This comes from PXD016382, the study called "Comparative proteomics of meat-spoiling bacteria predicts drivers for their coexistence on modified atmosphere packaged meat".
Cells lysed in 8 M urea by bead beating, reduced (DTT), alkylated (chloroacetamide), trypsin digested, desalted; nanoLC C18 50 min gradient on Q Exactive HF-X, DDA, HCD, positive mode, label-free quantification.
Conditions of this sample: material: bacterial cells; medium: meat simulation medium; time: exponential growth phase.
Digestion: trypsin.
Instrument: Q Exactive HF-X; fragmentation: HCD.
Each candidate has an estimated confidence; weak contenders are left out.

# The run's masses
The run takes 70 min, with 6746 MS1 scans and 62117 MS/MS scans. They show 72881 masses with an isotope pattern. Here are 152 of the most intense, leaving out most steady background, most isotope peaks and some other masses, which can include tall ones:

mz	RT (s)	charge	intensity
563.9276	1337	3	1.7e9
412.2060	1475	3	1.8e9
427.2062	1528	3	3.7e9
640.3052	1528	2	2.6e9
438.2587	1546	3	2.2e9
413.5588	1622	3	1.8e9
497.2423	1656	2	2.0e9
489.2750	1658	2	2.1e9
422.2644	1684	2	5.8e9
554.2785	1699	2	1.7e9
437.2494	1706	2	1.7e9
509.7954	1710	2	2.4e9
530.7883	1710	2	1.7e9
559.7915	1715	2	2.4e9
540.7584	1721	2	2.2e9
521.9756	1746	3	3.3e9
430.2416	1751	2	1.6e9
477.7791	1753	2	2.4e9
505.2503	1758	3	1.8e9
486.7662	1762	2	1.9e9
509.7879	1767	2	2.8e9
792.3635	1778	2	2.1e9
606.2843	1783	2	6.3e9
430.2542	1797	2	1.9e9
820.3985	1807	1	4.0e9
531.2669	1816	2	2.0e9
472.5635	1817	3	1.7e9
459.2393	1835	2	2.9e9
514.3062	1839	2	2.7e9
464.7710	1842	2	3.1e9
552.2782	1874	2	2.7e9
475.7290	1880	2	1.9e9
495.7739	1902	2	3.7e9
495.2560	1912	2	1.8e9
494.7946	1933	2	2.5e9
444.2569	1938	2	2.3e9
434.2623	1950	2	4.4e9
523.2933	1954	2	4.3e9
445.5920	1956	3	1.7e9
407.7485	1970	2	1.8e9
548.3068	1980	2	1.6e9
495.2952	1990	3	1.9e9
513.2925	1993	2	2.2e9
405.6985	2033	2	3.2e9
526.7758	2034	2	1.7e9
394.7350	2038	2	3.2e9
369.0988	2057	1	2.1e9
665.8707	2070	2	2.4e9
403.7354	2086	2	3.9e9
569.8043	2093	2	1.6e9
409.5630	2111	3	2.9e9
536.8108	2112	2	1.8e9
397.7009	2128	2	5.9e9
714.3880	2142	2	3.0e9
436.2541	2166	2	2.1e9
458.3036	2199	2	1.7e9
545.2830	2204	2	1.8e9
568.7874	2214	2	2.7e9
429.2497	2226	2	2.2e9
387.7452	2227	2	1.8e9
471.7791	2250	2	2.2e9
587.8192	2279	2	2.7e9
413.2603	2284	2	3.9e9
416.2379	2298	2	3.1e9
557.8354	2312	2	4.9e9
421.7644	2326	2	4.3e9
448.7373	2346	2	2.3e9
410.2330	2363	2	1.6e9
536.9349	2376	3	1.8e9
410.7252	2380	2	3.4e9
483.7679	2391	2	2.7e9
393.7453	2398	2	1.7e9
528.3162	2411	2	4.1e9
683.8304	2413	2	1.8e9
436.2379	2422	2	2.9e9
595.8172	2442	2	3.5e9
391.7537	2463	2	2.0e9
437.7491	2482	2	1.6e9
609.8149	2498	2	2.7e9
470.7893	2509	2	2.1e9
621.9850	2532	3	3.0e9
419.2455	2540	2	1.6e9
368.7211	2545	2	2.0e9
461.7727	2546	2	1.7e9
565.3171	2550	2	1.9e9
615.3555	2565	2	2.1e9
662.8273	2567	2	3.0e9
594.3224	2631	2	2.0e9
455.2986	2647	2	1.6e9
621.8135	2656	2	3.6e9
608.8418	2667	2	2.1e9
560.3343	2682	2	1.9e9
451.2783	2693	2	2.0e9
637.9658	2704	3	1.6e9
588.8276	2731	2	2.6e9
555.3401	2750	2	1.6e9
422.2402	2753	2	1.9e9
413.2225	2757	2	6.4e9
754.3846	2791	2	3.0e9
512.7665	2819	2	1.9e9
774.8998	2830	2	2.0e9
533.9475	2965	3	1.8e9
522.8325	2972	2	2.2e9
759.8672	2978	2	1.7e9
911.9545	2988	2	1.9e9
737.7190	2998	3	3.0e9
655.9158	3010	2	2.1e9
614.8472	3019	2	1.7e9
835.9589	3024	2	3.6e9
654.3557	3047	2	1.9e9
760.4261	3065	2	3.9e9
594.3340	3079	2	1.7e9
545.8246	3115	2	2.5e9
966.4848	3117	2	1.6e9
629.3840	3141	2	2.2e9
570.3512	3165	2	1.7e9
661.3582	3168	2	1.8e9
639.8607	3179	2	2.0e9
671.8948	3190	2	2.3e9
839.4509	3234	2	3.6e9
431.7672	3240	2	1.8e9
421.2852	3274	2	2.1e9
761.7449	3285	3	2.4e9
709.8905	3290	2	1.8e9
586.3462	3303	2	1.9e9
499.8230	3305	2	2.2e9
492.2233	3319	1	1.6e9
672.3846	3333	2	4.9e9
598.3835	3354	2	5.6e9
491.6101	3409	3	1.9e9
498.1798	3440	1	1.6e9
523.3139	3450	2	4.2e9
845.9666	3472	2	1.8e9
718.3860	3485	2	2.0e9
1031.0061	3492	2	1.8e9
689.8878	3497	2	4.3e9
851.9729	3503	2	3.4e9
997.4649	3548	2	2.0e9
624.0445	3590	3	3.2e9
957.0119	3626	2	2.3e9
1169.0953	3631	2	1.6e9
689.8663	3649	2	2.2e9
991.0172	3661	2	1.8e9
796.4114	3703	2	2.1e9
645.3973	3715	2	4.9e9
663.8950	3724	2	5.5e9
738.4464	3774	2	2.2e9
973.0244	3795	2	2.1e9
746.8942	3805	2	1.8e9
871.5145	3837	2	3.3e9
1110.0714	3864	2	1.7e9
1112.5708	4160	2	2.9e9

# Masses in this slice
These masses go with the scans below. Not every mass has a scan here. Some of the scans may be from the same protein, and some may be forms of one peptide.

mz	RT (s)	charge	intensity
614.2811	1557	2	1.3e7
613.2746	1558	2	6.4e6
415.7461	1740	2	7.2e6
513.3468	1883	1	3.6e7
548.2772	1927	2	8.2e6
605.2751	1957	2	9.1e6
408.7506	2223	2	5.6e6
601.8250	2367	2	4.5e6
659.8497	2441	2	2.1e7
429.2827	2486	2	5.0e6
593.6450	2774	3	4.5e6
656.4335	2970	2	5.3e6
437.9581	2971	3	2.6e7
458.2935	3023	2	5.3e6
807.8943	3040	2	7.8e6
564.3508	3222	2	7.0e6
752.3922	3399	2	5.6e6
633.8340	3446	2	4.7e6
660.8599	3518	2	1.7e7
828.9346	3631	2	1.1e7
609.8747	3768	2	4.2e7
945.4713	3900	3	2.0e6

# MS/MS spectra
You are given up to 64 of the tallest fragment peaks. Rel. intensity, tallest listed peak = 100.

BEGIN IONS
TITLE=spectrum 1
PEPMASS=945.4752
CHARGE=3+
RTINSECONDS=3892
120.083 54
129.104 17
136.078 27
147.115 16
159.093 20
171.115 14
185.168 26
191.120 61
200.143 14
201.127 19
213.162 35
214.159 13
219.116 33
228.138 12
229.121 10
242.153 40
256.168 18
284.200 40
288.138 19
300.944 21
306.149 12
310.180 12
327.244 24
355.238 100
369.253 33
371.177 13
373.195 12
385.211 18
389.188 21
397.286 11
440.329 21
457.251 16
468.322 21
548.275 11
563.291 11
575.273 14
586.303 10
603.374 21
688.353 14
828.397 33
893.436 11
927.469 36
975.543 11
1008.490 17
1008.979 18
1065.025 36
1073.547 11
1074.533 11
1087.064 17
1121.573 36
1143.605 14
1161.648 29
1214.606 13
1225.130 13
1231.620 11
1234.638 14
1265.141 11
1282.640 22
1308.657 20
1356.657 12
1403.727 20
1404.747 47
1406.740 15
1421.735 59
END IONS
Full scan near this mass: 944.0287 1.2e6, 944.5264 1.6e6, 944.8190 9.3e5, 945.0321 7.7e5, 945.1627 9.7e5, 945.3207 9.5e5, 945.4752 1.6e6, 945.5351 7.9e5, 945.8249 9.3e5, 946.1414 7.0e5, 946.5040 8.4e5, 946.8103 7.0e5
First choice: AFSTWIIETWDKDSNLVNQEFYK
Reliability: 0.99
Source protein: AIPR family protein (MX635_10180, A0AAW8RAR8)
Fragment matches: 191.120 is a(2); 120.083 is Imm-F; 1065.025 is y(17)^2; 927.469 is y(7); 1121.573 is y(18)^2; 219.116 is b(2); 828.397 is y(6); 136.078 is Imm-Y; 389.188 is b(4)-H2O; 1308.657 is y(21)^2; 159.093 is Imm-W; 288.138 is b(3)-H2O; 1008.490 is y(16)^2; 129.104 is y(1)-H2O; 457.251 is y(3); 147.115 is y(1); 688.353 is b(6)-H2O; 575.273 is b(5)-H2O; 1214.606 is y(19)^2; 310.180 is y(2); 1356.657 is y(11); 306.149 is b(3); 893.436 is y(14)^2; 1265.141 is y(20)^2; 586.303 is y(4)

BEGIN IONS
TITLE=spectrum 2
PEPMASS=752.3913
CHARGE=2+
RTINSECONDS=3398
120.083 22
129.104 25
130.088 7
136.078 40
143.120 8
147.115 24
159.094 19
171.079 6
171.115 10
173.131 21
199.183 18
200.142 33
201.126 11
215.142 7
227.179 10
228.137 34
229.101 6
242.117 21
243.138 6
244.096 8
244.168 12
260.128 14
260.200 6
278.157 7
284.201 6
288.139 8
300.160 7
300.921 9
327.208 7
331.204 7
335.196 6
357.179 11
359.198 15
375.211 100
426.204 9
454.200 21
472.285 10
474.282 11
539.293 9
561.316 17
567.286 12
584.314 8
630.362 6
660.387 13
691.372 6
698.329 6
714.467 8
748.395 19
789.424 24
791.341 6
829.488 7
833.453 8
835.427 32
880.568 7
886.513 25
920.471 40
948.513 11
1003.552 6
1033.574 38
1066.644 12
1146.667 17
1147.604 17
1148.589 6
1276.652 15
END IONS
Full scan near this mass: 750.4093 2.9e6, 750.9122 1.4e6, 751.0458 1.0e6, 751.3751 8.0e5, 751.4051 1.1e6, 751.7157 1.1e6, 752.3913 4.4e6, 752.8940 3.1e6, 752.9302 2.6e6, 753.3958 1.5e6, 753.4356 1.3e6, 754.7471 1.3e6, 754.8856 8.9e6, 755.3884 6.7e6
First choice: GGIENLMEVSVPMK
Reliability: 0.99
Source protein: AIPR family protein (MX635_10180, A0AAW8RAR8)
Fragment matches: 375.211 is y(3); 920.471 is y(8); 228.137 is b(3); 200.142 is a(3); 129.104 is y(1)-H2O; 147.115 is y(1); 789.424 is y(7); 454.200 is b(5)-NH3; 561.316 is y(5); 1147.604 is y(10); 1276.652 is y(11); 660.387 is y(6); 567.286 is b(6)-NH3; 474.282 is y(4); 357.179 is b(4); 171.115 is internal-GI; 143.120 is internal-GI-CO; 244.096 is internal-EN; 584.314 is b(6); 300.160 is internal-GIE; 278.157 is y(2); 130.088 is y(1)-NH3; 215.142 is internal-IE-CO; 243.138 is internal-IE; 698.329 is b(7)-NH3
Another precursor seems to contribute: STAVLFGDGAGGVLLK, 2+, precursor 752.93. Ions: 260.128 is b(3); 260.200 is y(2); 359.198 is b(4); 472.285 is b(5); 829.488 is y(9); 886.513 is y(10); 1146.667 is y(12)

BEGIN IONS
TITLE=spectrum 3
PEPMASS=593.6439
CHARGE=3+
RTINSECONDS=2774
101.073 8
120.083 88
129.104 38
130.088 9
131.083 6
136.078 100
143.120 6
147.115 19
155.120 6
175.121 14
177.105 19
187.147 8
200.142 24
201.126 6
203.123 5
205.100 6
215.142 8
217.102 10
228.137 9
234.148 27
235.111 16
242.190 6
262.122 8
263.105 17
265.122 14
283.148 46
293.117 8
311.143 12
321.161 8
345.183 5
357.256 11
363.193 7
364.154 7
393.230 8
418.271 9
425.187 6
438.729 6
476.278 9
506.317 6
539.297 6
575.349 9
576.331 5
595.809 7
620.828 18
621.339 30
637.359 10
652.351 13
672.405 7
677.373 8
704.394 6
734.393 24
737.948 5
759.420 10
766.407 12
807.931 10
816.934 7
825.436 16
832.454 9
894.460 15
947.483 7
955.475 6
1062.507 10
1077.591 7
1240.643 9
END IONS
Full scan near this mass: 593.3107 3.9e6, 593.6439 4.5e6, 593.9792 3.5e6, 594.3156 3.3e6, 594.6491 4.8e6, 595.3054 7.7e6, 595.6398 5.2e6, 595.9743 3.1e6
First choice: YFNIYYQRPDIASK with an M+1 precursor
Reliability: 0.99
Source protein: AIPR family protein (MX635_10180, A0AAW8RAR8)
Fragment matches: 136.078 is Imm-Y; 120.083 is Imm-F; 283.148 is a(2); 129.104 is y(1)-H2O; 234.148 is y(2); 200.142 is internal-NI-CO; 734.393 is y(12)^2; 147.115 is y(1); 620.828 is y(10)^2; 311.143 is b(2); 807.931 is y(13)^2; 130.088 is y(1)-NH3; 1240.643 is y(10); 418.271 is y(4); 228.137 is internal-NI; 101.073 is Imm-Q; 262.122 is internal-FN; 677.373 is y(11)^2; 1077.591 is y(9); 539.297 is y(9)^2; 201.126 is y(4)-NH3^2; 425.187 is b(3)

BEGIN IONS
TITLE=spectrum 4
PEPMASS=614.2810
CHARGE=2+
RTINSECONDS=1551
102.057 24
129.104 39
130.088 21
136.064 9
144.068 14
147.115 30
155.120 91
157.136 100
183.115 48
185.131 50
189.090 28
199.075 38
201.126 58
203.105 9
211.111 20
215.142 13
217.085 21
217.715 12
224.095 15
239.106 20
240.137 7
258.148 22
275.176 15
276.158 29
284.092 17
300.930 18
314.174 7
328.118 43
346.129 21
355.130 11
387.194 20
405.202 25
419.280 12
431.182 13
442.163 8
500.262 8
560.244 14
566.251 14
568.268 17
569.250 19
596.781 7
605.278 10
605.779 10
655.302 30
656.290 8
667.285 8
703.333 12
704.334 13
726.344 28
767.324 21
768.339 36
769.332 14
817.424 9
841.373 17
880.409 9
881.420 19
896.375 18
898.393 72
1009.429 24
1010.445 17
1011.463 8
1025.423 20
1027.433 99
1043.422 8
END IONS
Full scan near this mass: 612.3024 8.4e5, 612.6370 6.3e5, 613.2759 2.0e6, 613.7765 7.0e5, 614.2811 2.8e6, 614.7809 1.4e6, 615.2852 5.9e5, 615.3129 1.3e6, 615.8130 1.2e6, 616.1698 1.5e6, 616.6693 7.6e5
First choice: DTEITM[+15.9949]EDQK with an M+2 precursor
Reliability: 0.99
Source protein: dUTP diphosphatase (CKN69_03340, A0A2R7ZR68)
Fragment matches: 328.118 is b(3)-H2O; 129.104 is y(1)-H2O; 199.075 is b(2)-H2O; 147.115 is y(1); 189.090 is a(2); 102.057 is Imm-E; 258.148 is y(2)-NH3; 346.129 is b(3); 767.324 is y(6); 217.085 is b(2); 130.088 is y(1)-NH3; 881.420 is y(7) iso1; 275.176 is y(2); 704.334 is y(6)-CH4SO iso1; 703.333 is y(6)-CH4SO; 880.409 is y(7)

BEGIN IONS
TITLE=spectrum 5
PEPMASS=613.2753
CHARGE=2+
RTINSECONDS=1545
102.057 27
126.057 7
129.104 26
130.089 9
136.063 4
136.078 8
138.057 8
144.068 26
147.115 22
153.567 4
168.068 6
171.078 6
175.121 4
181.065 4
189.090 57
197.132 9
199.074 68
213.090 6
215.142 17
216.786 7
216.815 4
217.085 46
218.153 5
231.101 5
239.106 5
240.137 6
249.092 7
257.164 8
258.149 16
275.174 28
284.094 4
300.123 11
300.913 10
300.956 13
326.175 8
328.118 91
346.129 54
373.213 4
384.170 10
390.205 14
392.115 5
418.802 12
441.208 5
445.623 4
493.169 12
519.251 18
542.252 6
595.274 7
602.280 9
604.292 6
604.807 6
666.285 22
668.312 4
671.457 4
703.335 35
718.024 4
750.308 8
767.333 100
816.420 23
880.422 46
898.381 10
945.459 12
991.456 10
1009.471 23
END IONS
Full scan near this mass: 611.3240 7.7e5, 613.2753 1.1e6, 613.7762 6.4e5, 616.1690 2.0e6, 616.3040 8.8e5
First choice: DTEITM[+15.9949]EDQK
Reliability: 0.99
Source protein: dUTP diphosphatase (CKN69_03340, A0A2R7ZR68)
Fragment matches: 767.333 is y(6); 328.118 is b(3)-H2O; 199.074 is b(2)-H2O; 189.090 is a(2); 346.129 is b(3); 880.422 is y(7); 217.085 is b(2); 703.335 is y(6)-CH4SO; 275.174 is y(2); 102.057 is Imm-E; 129.104 is y(1)-H2O; 816.420 is y(7)-CH4SO; 1009.471 is y(8); 666.285 is y(5); 147.115 is y(1); 519.251 is y(4); 215.142 is internal-IT; 258.149 is y(2)-NH3; 390.205 is y(3); 493.169 is internal-TM[+15.9949]ED; 991.456 is y(8)-H2O; 384.170 is y(6)^2; 197.132 is internal-IT-H2O; 130.089 is y(1)-NH3; 750.308 is y(6)-NH3; 257.164 is y(2)-H2O; 249.092 is internal-TM[+15.9949]; 213.090 is internal-TE-H2O; 542.252 is b(5)-H2O; 441.208 is b(4)-H2O; 392.115 is internal-M[+15.9949]ED; 231.101 is internal-TE

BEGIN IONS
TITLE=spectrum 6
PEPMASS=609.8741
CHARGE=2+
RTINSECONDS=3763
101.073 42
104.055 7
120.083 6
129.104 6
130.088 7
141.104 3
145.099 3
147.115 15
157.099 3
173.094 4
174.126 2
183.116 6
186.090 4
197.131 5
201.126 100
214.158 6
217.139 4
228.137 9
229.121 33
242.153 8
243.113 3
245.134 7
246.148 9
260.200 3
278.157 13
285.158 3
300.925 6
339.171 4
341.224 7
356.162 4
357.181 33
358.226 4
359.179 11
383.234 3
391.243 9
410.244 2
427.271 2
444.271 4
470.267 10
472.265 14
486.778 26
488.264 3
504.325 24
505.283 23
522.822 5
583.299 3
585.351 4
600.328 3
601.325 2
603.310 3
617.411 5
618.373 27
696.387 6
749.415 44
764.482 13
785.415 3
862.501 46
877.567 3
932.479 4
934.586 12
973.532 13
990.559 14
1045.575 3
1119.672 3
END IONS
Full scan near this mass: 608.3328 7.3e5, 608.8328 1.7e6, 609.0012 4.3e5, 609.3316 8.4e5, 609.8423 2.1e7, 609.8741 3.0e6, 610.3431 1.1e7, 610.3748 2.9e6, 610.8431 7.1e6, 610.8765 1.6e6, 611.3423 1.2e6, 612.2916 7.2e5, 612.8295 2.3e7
First choice: VGQGIFLPFLK
Reliability: 0.90
Source protein: dUTP diphosphatase (CKN69_03340, A0A2R7ZR68)
Fragment matches: 101.073 is Imm-Q; 504.325 is y(4); 147.115 is y(1); 764.482 is y(6); 934.586 is y(8); 130.088 is y(1)-NH3; 129.104 is a(2); 120.083 is Imm-F; 617.411 is y(5); 285.158 is b(3); 157.099 is b(2); 1119.672 is y(10); 260.200 is y(2); 877.567 is y(7)

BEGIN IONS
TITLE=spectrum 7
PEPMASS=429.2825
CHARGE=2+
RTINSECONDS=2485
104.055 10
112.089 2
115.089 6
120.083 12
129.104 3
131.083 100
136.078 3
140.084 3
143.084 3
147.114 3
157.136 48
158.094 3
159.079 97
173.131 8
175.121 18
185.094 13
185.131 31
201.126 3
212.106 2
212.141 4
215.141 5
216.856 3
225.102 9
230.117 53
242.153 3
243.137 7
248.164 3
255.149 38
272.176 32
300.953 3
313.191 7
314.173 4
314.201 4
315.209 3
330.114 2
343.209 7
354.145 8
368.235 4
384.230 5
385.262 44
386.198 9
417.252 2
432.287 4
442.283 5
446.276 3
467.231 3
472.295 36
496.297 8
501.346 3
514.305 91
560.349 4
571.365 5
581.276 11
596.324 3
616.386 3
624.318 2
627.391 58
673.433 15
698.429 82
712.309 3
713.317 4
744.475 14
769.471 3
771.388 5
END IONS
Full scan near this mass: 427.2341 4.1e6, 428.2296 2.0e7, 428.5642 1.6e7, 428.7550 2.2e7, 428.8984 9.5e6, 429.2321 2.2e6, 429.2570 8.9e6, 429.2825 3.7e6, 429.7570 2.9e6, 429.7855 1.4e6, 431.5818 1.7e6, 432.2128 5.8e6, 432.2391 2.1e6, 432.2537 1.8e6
First choice: IALQAITK
Reliability: 0.90
Source protein: AIPR family protein (MX635_10180, A0AAW8RAR8)
Fragment matches: 157.136 is a(2); 185.131 is b(2); 673.433 is y(6); 744.475 is y(7); 432.287 is y(4); 560.349 is y(5); 248.164 is y(2); 129.104 is y(1)-H2O; 147.114 is y(1)
Another precursor seems to contribute: SHEINMVSIPR, 3+, precursor 428.23. Ions: 175.121 is y(1); 225.102 is b(2); 272.176 is y(2); 354.145 is b(3); 385.262 is y(3); 467.231 is b(4); 472.295 is y(4); 571.365 is y(5); 581.276 is b(5)

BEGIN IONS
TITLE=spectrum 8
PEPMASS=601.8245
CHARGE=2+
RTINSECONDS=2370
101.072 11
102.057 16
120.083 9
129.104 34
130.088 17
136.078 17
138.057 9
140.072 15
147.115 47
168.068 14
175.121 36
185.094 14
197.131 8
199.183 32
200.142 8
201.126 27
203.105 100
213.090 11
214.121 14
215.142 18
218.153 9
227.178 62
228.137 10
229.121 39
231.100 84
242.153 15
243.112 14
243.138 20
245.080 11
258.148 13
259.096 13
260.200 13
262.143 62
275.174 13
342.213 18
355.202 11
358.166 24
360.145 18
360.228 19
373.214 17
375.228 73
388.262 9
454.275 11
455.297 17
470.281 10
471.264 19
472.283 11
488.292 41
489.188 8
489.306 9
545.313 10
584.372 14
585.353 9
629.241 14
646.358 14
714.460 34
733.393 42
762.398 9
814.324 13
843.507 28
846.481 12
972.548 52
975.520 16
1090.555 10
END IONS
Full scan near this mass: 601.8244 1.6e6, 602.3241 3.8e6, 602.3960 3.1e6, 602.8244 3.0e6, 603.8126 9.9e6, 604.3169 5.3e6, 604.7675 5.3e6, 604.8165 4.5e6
First choice: TEEELIQNVK
Reliability: 0.99
Source protein: AIPR family protein (MX635_10180, A0AAW8RAR8)
Fragment matches: 203.105 is a(2); 231.100 is b(2); 972.548 is y(8); 147.115 is y(1); 488.292 is y(4); 129.104 is y(1)-H2O; 714.460 is y(6); 843.507 is y(7); 471.264 is y(4)-NH3; 360.228 is y(3); 360.145 is b(3); 130.088 is y(1)-NH3; 102.057 is Imm-E; 101.072 is Imm-Q; 213.090 is b(2)-H2O; 470.281 is y(4)-H2O; 489.188 is b(4)

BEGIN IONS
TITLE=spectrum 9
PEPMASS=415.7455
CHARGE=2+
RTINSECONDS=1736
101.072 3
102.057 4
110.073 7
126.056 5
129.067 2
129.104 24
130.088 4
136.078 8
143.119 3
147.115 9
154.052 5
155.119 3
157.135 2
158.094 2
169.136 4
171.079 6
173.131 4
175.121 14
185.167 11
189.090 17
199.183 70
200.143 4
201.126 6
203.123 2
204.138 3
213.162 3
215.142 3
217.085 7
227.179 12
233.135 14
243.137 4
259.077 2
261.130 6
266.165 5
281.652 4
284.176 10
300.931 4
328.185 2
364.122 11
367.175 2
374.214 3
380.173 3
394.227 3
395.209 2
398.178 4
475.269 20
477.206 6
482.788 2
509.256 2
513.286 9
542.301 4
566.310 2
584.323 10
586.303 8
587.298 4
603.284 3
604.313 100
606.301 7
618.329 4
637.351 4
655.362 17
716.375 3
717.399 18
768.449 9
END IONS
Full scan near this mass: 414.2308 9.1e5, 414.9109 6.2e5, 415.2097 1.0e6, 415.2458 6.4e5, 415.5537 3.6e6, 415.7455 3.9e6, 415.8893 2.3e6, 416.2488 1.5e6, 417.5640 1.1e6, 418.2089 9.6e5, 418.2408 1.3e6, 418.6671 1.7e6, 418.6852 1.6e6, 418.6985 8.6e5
First choice: LIESNVR
Reliability: 0.95
Source protein: AIPR family protein (MX635_10180, A0AAW8RAR8)
Fragment matches: 604.313 is y(5); 199.183 is a(2); 475.269 is y(4); 717.399 is y(6); 189.090 is internal-ES-CO; 175.121 is y(1); 227.179 is b(2); 586.303 is y(5)-H2O; 217.085 is internal-ES; 102.057 is Imm-E; 243.137 is internal-IE; 215.142 is internal-IE-CO; 158.094 is y(1)-NH3

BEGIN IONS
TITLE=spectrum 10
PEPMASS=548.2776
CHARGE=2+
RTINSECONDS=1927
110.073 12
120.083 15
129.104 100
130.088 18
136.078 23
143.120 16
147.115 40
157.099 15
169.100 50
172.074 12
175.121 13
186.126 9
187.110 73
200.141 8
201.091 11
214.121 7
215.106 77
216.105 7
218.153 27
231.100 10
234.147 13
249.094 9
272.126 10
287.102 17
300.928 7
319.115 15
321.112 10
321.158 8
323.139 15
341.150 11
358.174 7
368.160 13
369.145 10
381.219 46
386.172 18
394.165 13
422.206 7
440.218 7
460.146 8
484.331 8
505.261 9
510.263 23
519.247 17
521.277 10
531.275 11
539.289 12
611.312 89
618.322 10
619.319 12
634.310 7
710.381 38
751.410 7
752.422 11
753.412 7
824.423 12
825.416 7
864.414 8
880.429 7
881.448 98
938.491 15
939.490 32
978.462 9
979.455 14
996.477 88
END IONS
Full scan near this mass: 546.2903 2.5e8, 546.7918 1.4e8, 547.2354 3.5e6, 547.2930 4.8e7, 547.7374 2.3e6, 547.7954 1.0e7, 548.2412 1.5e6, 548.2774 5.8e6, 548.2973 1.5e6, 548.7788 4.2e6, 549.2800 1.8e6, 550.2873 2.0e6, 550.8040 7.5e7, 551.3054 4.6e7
First choice: VDGNVTEYAK
Reliability: 0.99
Source protein: AIPR family protein (MX635_10180, A0AAW8RAR8)
Fragment matches: 129.104 is y(1)-H2O; 881.448 is y(8); 611.312 is y(5); 996.477 is y(9); 215.106 is b(2); 187.110 is a(2); 381.219 is y(3); 147.115 is y(1); 710.381 is y(6); 218.153 is y(2); 136.078 is Imm-Y; 510.263 is y(4); 386.172 is b(4); 130.088 is y(1)-NH3; 287.102 is internal-DGN; 979.455 is y(9)-NH3; 394.165 is internal-TEY; 368.160 is b(4)-H2O; 172.074 is internal-GN; 824.423 is y(7); 272.126 is b(3); 369.145 is b(4)-NH3; 231.100 is internal-TE; 978.462 is y(9)-H2O; 186.126 is internal-NV-CO; 864.414 is y(8)-NH3; 200.141 is y(2)-H2O; 214.121 is internal-NV

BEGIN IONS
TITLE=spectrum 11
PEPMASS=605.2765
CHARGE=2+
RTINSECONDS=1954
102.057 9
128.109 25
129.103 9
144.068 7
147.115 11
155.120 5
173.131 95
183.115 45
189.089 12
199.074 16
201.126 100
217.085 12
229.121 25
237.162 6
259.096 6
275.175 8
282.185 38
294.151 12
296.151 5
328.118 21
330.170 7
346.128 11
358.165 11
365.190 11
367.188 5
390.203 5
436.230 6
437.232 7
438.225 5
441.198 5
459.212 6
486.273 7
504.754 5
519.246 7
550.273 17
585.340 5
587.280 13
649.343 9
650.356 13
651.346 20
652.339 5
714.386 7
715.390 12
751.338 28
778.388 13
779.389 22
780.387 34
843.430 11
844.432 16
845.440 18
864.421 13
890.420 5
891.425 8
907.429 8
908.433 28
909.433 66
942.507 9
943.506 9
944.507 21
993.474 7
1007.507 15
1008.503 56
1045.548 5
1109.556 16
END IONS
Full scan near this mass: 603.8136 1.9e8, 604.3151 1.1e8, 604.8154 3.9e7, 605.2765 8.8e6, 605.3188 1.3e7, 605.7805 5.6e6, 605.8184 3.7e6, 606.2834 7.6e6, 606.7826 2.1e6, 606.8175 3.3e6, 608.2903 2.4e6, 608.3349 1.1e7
Compared with scan 5, this peptide measures about 16.00 Da lighter. Recurring here: scan 5's b(2), b(3), y(1), y(2), y(3) and y(4). Shifted by that mass: that scan's y(6) to 751.338, y(7) to 864.421, y(8) to 993.474.
First choice: DTEITMEDQK
Reliability: 0.99
Source protein: dUTP diphosphatase (CKN69_03340, A0A2R7ZR68)
Fragment matches: 751.338 is y(6); 328.118 is b(3)-H2O; 199.074 is b(2)-H2O; 864.421 is y(7); 189.089 is a(2); 217.085 is b(2); 346.128 is b(3); 147.115 is y(1); 129.103 is y(1)-H2O; 102.057 is Imm-E; 275.175 is y(2); 993.474 is y(8); 519.246 is y(4); 459.212 is b(4); 390.203 is y(3); 441.198 is b(4)-H2O
Another precursor seems to contribute: VTVEEVNAAM[+15.9949]K, 2+, precursor 603.81. Ions: 201.126 is b(2); 294.151 is y(2); 365.190 is y(3); 436.230 is y(4); 550.273 is y(5); 649.343 is y(6); 778.388 is y(7); 907.429 is y(8)

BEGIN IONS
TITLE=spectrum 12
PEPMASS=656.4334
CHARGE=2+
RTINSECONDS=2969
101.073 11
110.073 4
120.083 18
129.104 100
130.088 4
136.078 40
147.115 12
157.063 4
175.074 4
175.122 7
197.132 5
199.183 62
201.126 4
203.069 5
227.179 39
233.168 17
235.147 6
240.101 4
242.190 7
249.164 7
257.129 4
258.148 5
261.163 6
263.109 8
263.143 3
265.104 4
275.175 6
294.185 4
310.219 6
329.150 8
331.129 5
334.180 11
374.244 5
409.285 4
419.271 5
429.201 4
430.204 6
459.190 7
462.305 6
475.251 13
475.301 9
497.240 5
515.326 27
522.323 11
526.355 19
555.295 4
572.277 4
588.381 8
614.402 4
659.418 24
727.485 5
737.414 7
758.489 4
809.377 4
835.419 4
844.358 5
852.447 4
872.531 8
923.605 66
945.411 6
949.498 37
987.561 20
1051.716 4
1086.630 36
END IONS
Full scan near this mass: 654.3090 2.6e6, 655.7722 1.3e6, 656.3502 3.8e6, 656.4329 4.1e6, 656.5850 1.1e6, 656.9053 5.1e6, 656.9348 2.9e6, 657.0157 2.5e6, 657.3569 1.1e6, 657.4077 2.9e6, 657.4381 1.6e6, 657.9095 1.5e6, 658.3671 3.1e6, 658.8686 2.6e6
First choice: FLKPVLVPTGIK
Reliability: 0.90
Source protein: dUTP diphosphatase (CKN69_03340, A0A2R7ZR68)
Fragment matches: 129.104 is y(1)-H2O; 923.605 is y(9); 515.326 is y(5); 526.355 is y(10)^2; 120.083 is Imm-F; 233.168 is a(2); 147.115 is y(1); 242.190 is y(2)-H2O; 261.163 is b(2); 310.219 is internal-PVL; 462.305 is y(9)^2; 727.485 is y(7); 130.088 is y(1)-NH3; 409.285 is internal-PVLV; 614.402 is y(6)
Another precursor seems to contribute: SDQQILGYIPDNTPIHR, 3+, precursor 656.35. Ions: 175.122 is y(1); 203.069 is b(2); 331.129 is b(3); 459.190 is b(4); 522.323 is y(4); 572.277 is b(5); 737.414 is y(6); 852.447 is y(7); 949.498 is y(8)

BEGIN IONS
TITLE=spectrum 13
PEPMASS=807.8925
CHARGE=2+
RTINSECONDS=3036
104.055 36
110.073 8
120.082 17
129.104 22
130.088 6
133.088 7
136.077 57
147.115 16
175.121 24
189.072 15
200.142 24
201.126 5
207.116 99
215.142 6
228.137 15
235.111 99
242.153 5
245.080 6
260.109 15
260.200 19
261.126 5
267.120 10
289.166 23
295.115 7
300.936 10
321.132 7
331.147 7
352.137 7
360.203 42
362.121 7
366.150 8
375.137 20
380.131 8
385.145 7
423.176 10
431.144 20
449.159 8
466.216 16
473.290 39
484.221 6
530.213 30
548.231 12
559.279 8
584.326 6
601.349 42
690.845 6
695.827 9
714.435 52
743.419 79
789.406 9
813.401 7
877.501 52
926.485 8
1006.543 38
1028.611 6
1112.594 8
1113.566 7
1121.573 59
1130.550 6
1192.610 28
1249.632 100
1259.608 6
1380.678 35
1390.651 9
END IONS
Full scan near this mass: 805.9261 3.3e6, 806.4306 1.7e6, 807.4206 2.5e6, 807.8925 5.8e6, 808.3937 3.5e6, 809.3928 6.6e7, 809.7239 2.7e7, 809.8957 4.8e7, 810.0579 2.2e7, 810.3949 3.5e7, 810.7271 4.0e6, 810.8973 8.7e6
First choice: AYMGADEYLQLANR
Reliability: 0.99
Source protein: dUTP diphosphatase (CKN69_03340, A0A2R7ZR68)
Fragment matches: 1249.632 is y(11); 235.111 is b(2); 207.116 is a(2); 1121.573 is y(9); 136.077 is Imm-Y; 714.435 is y(6); 877.501 is y(7); 360.203 is y(3); 601.349 is y(5); 473.290 is y(4); 1006.543 is y(8); 104.055 is Imm-M; 1380.678 is y(12); 1192.610 is y(10); 175.121 is y(1); 289.166 is y(2); 375.137 is internal-MGAD; 260.109 is internal-MGA; 189.072 is internal-MG; 267.120 is internal-YM-CO; 423.176 is b(4); 366.150 is b(3); 295.115 is internal-YM; 352.137 is internal-YMG; 584.326 is y(5)-NH3; 690.845 is y(12)^2; 245.080 is internal-DE; 242.153 is internal-LQ

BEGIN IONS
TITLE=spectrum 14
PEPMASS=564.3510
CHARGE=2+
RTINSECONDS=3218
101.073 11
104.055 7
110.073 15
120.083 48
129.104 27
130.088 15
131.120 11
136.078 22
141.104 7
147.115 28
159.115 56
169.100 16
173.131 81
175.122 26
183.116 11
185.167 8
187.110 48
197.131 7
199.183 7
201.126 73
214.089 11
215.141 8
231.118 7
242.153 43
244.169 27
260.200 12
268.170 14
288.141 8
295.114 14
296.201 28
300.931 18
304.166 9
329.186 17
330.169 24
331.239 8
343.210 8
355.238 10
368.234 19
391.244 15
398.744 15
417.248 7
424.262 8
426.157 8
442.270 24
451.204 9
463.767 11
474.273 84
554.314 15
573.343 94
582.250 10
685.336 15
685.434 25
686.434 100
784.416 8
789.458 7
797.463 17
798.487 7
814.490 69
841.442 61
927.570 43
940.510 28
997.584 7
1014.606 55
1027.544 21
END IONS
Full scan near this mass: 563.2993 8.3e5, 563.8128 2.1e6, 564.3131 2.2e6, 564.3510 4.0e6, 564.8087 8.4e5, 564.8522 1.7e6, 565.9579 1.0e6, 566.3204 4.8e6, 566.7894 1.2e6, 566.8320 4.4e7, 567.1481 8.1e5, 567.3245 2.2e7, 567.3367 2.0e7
First choice: ISLQLVGIER
Reliability: 0.99
Source protein: AIPR family protein (MX635_10180, A0AAW8RAR8)
Fragment matches: 686.434 is y(6); 573.343 is y(5); 474.273 is y(4); 173.131 is a(2); 201.126 is b(2); 814.490 is y(7); 1014.606 is y(9); 927.570 is y(8); 242.153 is internal-LQ; 296.201 is b(3)-H2O; 175.122 is y(1); 442.270 is b(4); 329.186 is internal-SLQ; 797.463 is y(7)-NH3; 398.744 is y(7)-H2O^2; 101.073 is Imm-Q; 183.116 is b(2)-H2O; 355.238 is internal-LQL; 304.166 is y(2); 424.262 is b(4)-H2O; 997.584 is y(9)-NH3; 417.248 is y(3)
Another precursor seems to contribute: VSVGVMYMIK, 2+, precursor 563.81. Ions: 147.115 is y(1); 187.110 is b(2); 260.200 is y(2); 391.244 is y(3); 784.416 is y(6); 841.442 is y(7); 940.510 is y(8); 1027.544 is y(9)

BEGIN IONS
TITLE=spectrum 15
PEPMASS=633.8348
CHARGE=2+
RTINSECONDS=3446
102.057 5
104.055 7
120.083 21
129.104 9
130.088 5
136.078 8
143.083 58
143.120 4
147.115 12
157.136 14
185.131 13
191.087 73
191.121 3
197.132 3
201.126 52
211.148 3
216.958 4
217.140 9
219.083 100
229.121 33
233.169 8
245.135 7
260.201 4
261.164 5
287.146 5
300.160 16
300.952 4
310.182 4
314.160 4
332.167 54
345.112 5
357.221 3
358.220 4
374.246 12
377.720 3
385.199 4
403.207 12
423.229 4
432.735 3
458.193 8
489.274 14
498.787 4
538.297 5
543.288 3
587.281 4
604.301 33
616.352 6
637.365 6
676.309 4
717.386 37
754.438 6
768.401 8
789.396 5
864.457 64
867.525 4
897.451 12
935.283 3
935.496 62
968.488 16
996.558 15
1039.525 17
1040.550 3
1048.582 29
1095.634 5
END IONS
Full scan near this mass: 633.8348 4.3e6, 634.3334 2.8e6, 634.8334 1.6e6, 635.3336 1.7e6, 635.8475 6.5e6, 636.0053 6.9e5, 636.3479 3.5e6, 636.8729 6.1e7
First choice: SMLAFIDDNIK
Reliability: 0.99
Source protein: AIPR family protein (MX635_10180, A0AAW8RAR8)
Fragment matches: 219.083 is b(2); 191.087 is a(2); 864.457 is y(7); 935.496 is y(8); 332.167 is b(3); 717.386 is y(6); 604.301 is y(5); 1048.582 is y(9); 120.083 is Imm-F; 489.274 is y(4); 157.136 is internal-LA-CO; 185.131 is internal-LA; 374.246 is y(3); 403.207 is b(4); 147.115 is y(1); 129.104 is y(1)-H2O; 217.140 is internal-ML-CO; 233.169 is internal-FI-CO; 458.193 is internal-IDDN; 104.055 is Imm-M; 245.135 is internal-ML; 130.088 is y(1)-NH3; 345.112 is internal-DDN; 261.164 is internal-FI; 260.201 is y(2); 385.199 is b(4)-H2O; 314.160 is b(3)-H2O; 587.281 is y(5)-NH3; 432.735 is y(7)^2; 357.221 is y(3)-NH3
Another precursor seems to contribute: DLAAEMVDLYK, 2+, precursor 634.32. Ions: 229.121 is b(2); 300.160 is b(3); 310.182 is y(2); 538.297 is y(4); 637.365 is y(5); 768.401 is y(6); 897.451 is y(7); 968.488 is y(8); 1039.525 is y(9)

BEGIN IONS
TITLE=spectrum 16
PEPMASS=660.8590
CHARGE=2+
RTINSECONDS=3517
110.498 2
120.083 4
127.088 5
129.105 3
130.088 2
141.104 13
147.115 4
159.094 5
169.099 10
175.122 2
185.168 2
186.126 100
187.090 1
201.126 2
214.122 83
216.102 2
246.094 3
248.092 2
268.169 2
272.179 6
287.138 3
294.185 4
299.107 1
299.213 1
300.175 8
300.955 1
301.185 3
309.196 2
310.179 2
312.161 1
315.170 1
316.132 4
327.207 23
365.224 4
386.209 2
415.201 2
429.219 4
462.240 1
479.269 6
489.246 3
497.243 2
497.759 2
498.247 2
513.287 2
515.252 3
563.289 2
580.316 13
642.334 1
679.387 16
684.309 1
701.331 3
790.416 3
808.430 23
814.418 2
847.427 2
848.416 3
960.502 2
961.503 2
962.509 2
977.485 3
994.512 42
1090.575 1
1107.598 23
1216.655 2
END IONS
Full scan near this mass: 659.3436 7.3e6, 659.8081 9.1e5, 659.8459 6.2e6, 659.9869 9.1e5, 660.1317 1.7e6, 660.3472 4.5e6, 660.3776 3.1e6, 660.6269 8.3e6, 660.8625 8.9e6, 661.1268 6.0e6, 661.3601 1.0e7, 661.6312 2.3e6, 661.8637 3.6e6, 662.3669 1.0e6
First choice: NVIWEVTNAFK
Reliability: 0.99
Source protein: dUTP diphosphatase (CKN69_03340, A0A2R7ZR68)
Fragment matches: 186.126 is a(2); 214.122 is b(2); 994.512 is y(8); 808.430 is y(7); 327.207 is b(3); 1107.598 is y(9); 679.387 is y(6); 580.316 is y(5); 300.175 is internal-IW; 479.269 is y(4); 272.179 is internal-IW-CO; 159.094 is Imm-W; 294.185 is y(2); 147.115 is y(1); 316.132 is internal-WE; 120.083 is Imm-F; 365.224 is y(3); 429.219 is internal-IWE; 129.105 is y(1)-H2O; 977.485 is y(8)-NH3; 489.246 is y(8)-NH3^2; 287.138 is internal-TNA; 790.416 is y(7)-H2O; 513.287 is b(4); 310.179 is b(3)-NH3; 415.201 is internal-WEV; 309.196 is b(3)-H2O; 386.209 is internal-VTNA; 130.088 is y(1)-NH3; 497.759 is y(8)^2; 563.289 is y(5)-NH3; 216.102 is internal-TN; 201.126 is internal-VT; 299.213 is a(3); 1090.575 is y(9)-NH3; 315.170 is internal-VTN; 462.240 is y(4)-NH3; 642.334 is b(5)

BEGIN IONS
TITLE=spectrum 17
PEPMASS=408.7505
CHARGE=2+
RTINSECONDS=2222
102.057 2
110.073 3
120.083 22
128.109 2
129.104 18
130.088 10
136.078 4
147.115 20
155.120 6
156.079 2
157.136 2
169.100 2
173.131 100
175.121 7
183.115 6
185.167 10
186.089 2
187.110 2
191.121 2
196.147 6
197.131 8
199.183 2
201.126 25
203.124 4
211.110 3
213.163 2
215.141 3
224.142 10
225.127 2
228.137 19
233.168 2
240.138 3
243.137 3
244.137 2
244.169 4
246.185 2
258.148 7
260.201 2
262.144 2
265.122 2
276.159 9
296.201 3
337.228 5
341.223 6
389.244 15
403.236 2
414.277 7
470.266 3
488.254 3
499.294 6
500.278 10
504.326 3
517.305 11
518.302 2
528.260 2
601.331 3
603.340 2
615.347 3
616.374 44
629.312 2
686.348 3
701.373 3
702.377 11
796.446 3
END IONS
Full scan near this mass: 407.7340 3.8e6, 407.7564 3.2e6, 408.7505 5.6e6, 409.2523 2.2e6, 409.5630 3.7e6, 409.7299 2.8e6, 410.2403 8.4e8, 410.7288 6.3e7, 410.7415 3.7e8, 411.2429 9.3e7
First choice: SLVQIEK
Reliability: 0.99
Source protein: AIPR family protein (MX635_10180, A0AAW8RAR8)
Fragment matches: 173.131 is a(2); 616.374 is y(5); 201.126 is b(2); 147.115 is y(1); 228.137 is internal-VQ; 129.104 is y(1)-H2O; 389.244 is y(3); 517.305 is y(4); 500.278 is y(4)-NH3; 130.088 is y(1)-NH3; 185.167 is internal-LV-CO; 276.159 is y(2); 258.148 is y(2)-H2O; 499.294 is y(4)-H2O; 341.223 is internal-LVQ; 183.115 is b(2)-H2O; 215.141 is internal-IE-CO; 243.137 is internal-IE; 470.266 is internal-VQIE; 213.163 is internal-LV; 102.057 is Imm-E; 225.127 is internal-IE-H2O

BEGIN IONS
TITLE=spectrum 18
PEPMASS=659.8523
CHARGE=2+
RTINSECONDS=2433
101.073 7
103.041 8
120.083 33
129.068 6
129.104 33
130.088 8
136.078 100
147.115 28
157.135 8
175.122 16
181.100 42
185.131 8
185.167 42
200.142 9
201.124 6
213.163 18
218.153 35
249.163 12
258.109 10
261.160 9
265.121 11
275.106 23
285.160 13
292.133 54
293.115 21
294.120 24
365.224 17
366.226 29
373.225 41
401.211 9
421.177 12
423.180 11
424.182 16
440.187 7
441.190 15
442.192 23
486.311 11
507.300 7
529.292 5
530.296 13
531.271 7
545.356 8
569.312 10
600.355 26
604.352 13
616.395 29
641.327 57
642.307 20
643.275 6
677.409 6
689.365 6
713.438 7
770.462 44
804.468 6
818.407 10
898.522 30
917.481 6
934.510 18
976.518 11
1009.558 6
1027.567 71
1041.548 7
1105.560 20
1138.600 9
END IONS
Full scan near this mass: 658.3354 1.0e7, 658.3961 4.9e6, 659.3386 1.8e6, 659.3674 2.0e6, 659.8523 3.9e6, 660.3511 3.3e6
First choice: YQEQGINLPTR
Reliability: 0.99
Source protein: dUTP diphosphatase (CKN69_03340, A0A2R7ZR68)
Fragment matches: 136.078 is Imm-Y; 1027.567 is y(9); 292.133 is b(2); 770.462 is y(7); 373.225 is y(3); 898.522 is y(8); 600.355 is y(5); 275.106 is b(2)-NH3; 175.122 is y(1); 285.160 is internal-GIN; 421.177 is b(3); 486.311 is y(4); 569.312 is y(10)-H2O^2; 1138.600 is y(10)-NH3; 101.073 is Imm-Q; 713.438 is y(6); 1009.558 is y(9)-H2O

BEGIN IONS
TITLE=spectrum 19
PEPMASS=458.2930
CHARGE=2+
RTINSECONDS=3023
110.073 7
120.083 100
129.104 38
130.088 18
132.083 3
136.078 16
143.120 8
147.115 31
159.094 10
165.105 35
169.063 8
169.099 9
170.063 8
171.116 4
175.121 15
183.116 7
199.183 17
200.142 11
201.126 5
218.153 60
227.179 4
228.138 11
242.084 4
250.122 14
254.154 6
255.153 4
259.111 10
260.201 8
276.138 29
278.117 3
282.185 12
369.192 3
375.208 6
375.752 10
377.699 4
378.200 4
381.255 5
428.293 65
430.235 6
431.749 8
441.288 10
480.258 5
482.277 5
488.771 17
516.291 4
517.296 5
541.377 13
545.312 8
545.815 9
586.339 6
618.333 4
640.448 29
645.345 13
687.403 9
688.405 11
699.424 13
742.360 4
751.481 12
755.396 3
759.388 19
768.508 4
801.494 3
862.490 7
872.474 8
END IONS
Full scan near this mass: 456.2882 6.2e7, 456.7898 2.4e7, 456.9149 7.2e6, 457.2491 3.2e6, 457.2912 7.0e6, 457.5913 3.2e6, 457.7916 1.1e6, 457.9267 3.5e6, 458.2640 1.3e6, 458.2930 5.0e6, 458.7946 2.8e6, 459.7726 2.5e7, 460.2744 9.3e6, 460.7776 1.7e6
First choice: FQVIPAIK
Reliability: 0.99
Source protein: AIPR family protein (MX635_10180, A0AAW8RAR8)
Fragment matches: 120.083 is Imm-F; 428.293 is y(4); 129.104 is y(1)-H2O; 147.115 is y(1); 276.138 is b(2); 640.448 is y(6); 130.088 is y(1)-NH3; 541.377 is y(5); 751.481 is y(7)-NH3; 282.185 is internal-IPA; 259.111 is b(2)-NH3; 260.201 is y(2); 375.208 is b(3); 381.255 is internal-VIPA; 768.508 is y(7)

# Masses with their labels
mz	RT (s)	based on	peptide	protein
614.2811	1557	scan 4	DTEITM[+15.9949]EDQK with an M+2 precursor	dUTP diphosphatase (A0A2R7ZR68)
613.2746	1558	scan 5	DTEITM[+15.9949]EDQK	dUTP diphosphatase (A0A2R7ZR68)
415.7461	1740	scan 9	LIESNVR	AIPR family protein (A0AAW8RAR8)
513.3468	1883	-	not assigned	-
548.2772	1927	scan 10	VDGNVTEYAK	AIPR family protein (A0AAW8RAR8)
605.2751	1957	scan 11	DTEITMEDQK	dUTP diphosphatase (A0A2R7ZR68)
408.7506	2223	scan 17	SLVQIEK	AIPR family protein (A0AAW8RAR8)
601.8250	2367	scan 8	TEEELIQNVK	AIPR family protein (A0AAW8RAR8)
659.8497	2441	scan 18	YQEQGINLPTR	dUTP diphosphatase (A0A2R7ZR68)
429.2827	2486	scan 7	IALQAITK	AIPR family protein (A0AAW8RAR8)
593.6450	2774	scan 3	YFNIYYQRPDIASK with an M+1 precursor	AIPR family protein (A0AAW8RAR8)
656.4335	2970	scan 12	FLKPVLVPTGIK	dUTP diphosphatase (A0A2R7ZR68)
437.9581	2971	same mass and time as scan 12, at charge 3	FLKPVLVPTGIK	dUTP diphosphatase (A0A2R7ZR68)
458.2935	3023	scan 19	FQVIPAIK	AIPR family protein (A0AAW8RAR8)
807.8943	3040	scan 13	AYMGADEYLQLANR	dUTP diphosphatase (A0A2R7ZR68)
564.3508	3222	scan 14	ISLQLVGIER	AIPR family protein (A0AAW8RAR8)
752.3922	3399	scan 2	GGIENLMEVSVPMK	AIPR family protein (A0AAW8RAR8)
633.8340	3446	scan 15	SMLAFIDDNIK	AIPR family protein (A0AAW8RAR8)
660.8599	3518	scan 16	NVIWEVTNAFK	dUTP diphosphatase (A0A2R7ZR68)
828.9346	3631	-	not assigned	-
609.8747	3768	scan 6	VGQGIFLPFLK	dUTP diphosphatase (A0A2R7ZR68)
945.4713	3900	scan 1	AFSTWIIETWDKDSNLVNQEFYK	AIPR family protein (A0AAW8RAR8)

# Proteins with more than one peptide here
- Scans 1, 2, 3, 7, 8, 9, 10, 14, 15, 17 and 19: 11 peptides of AIPR family protein (MX635_10180, A0AAW8RAR8). These scans cover residues 166-185, 206-213, 243-249, 321-334, 439-452, 460-482, 564-573, 583-589, 639-649 and 675-682 of its 690 residues.
- Scans 4, 5, 6, 11, 12, 13, 16 and 18: 6 peptides of dUTP diphosphatase (CKN69_03340, A0A2R7ZR68). These scans cover residues 13-23, 51-97 and 149-159 of its 178 residues.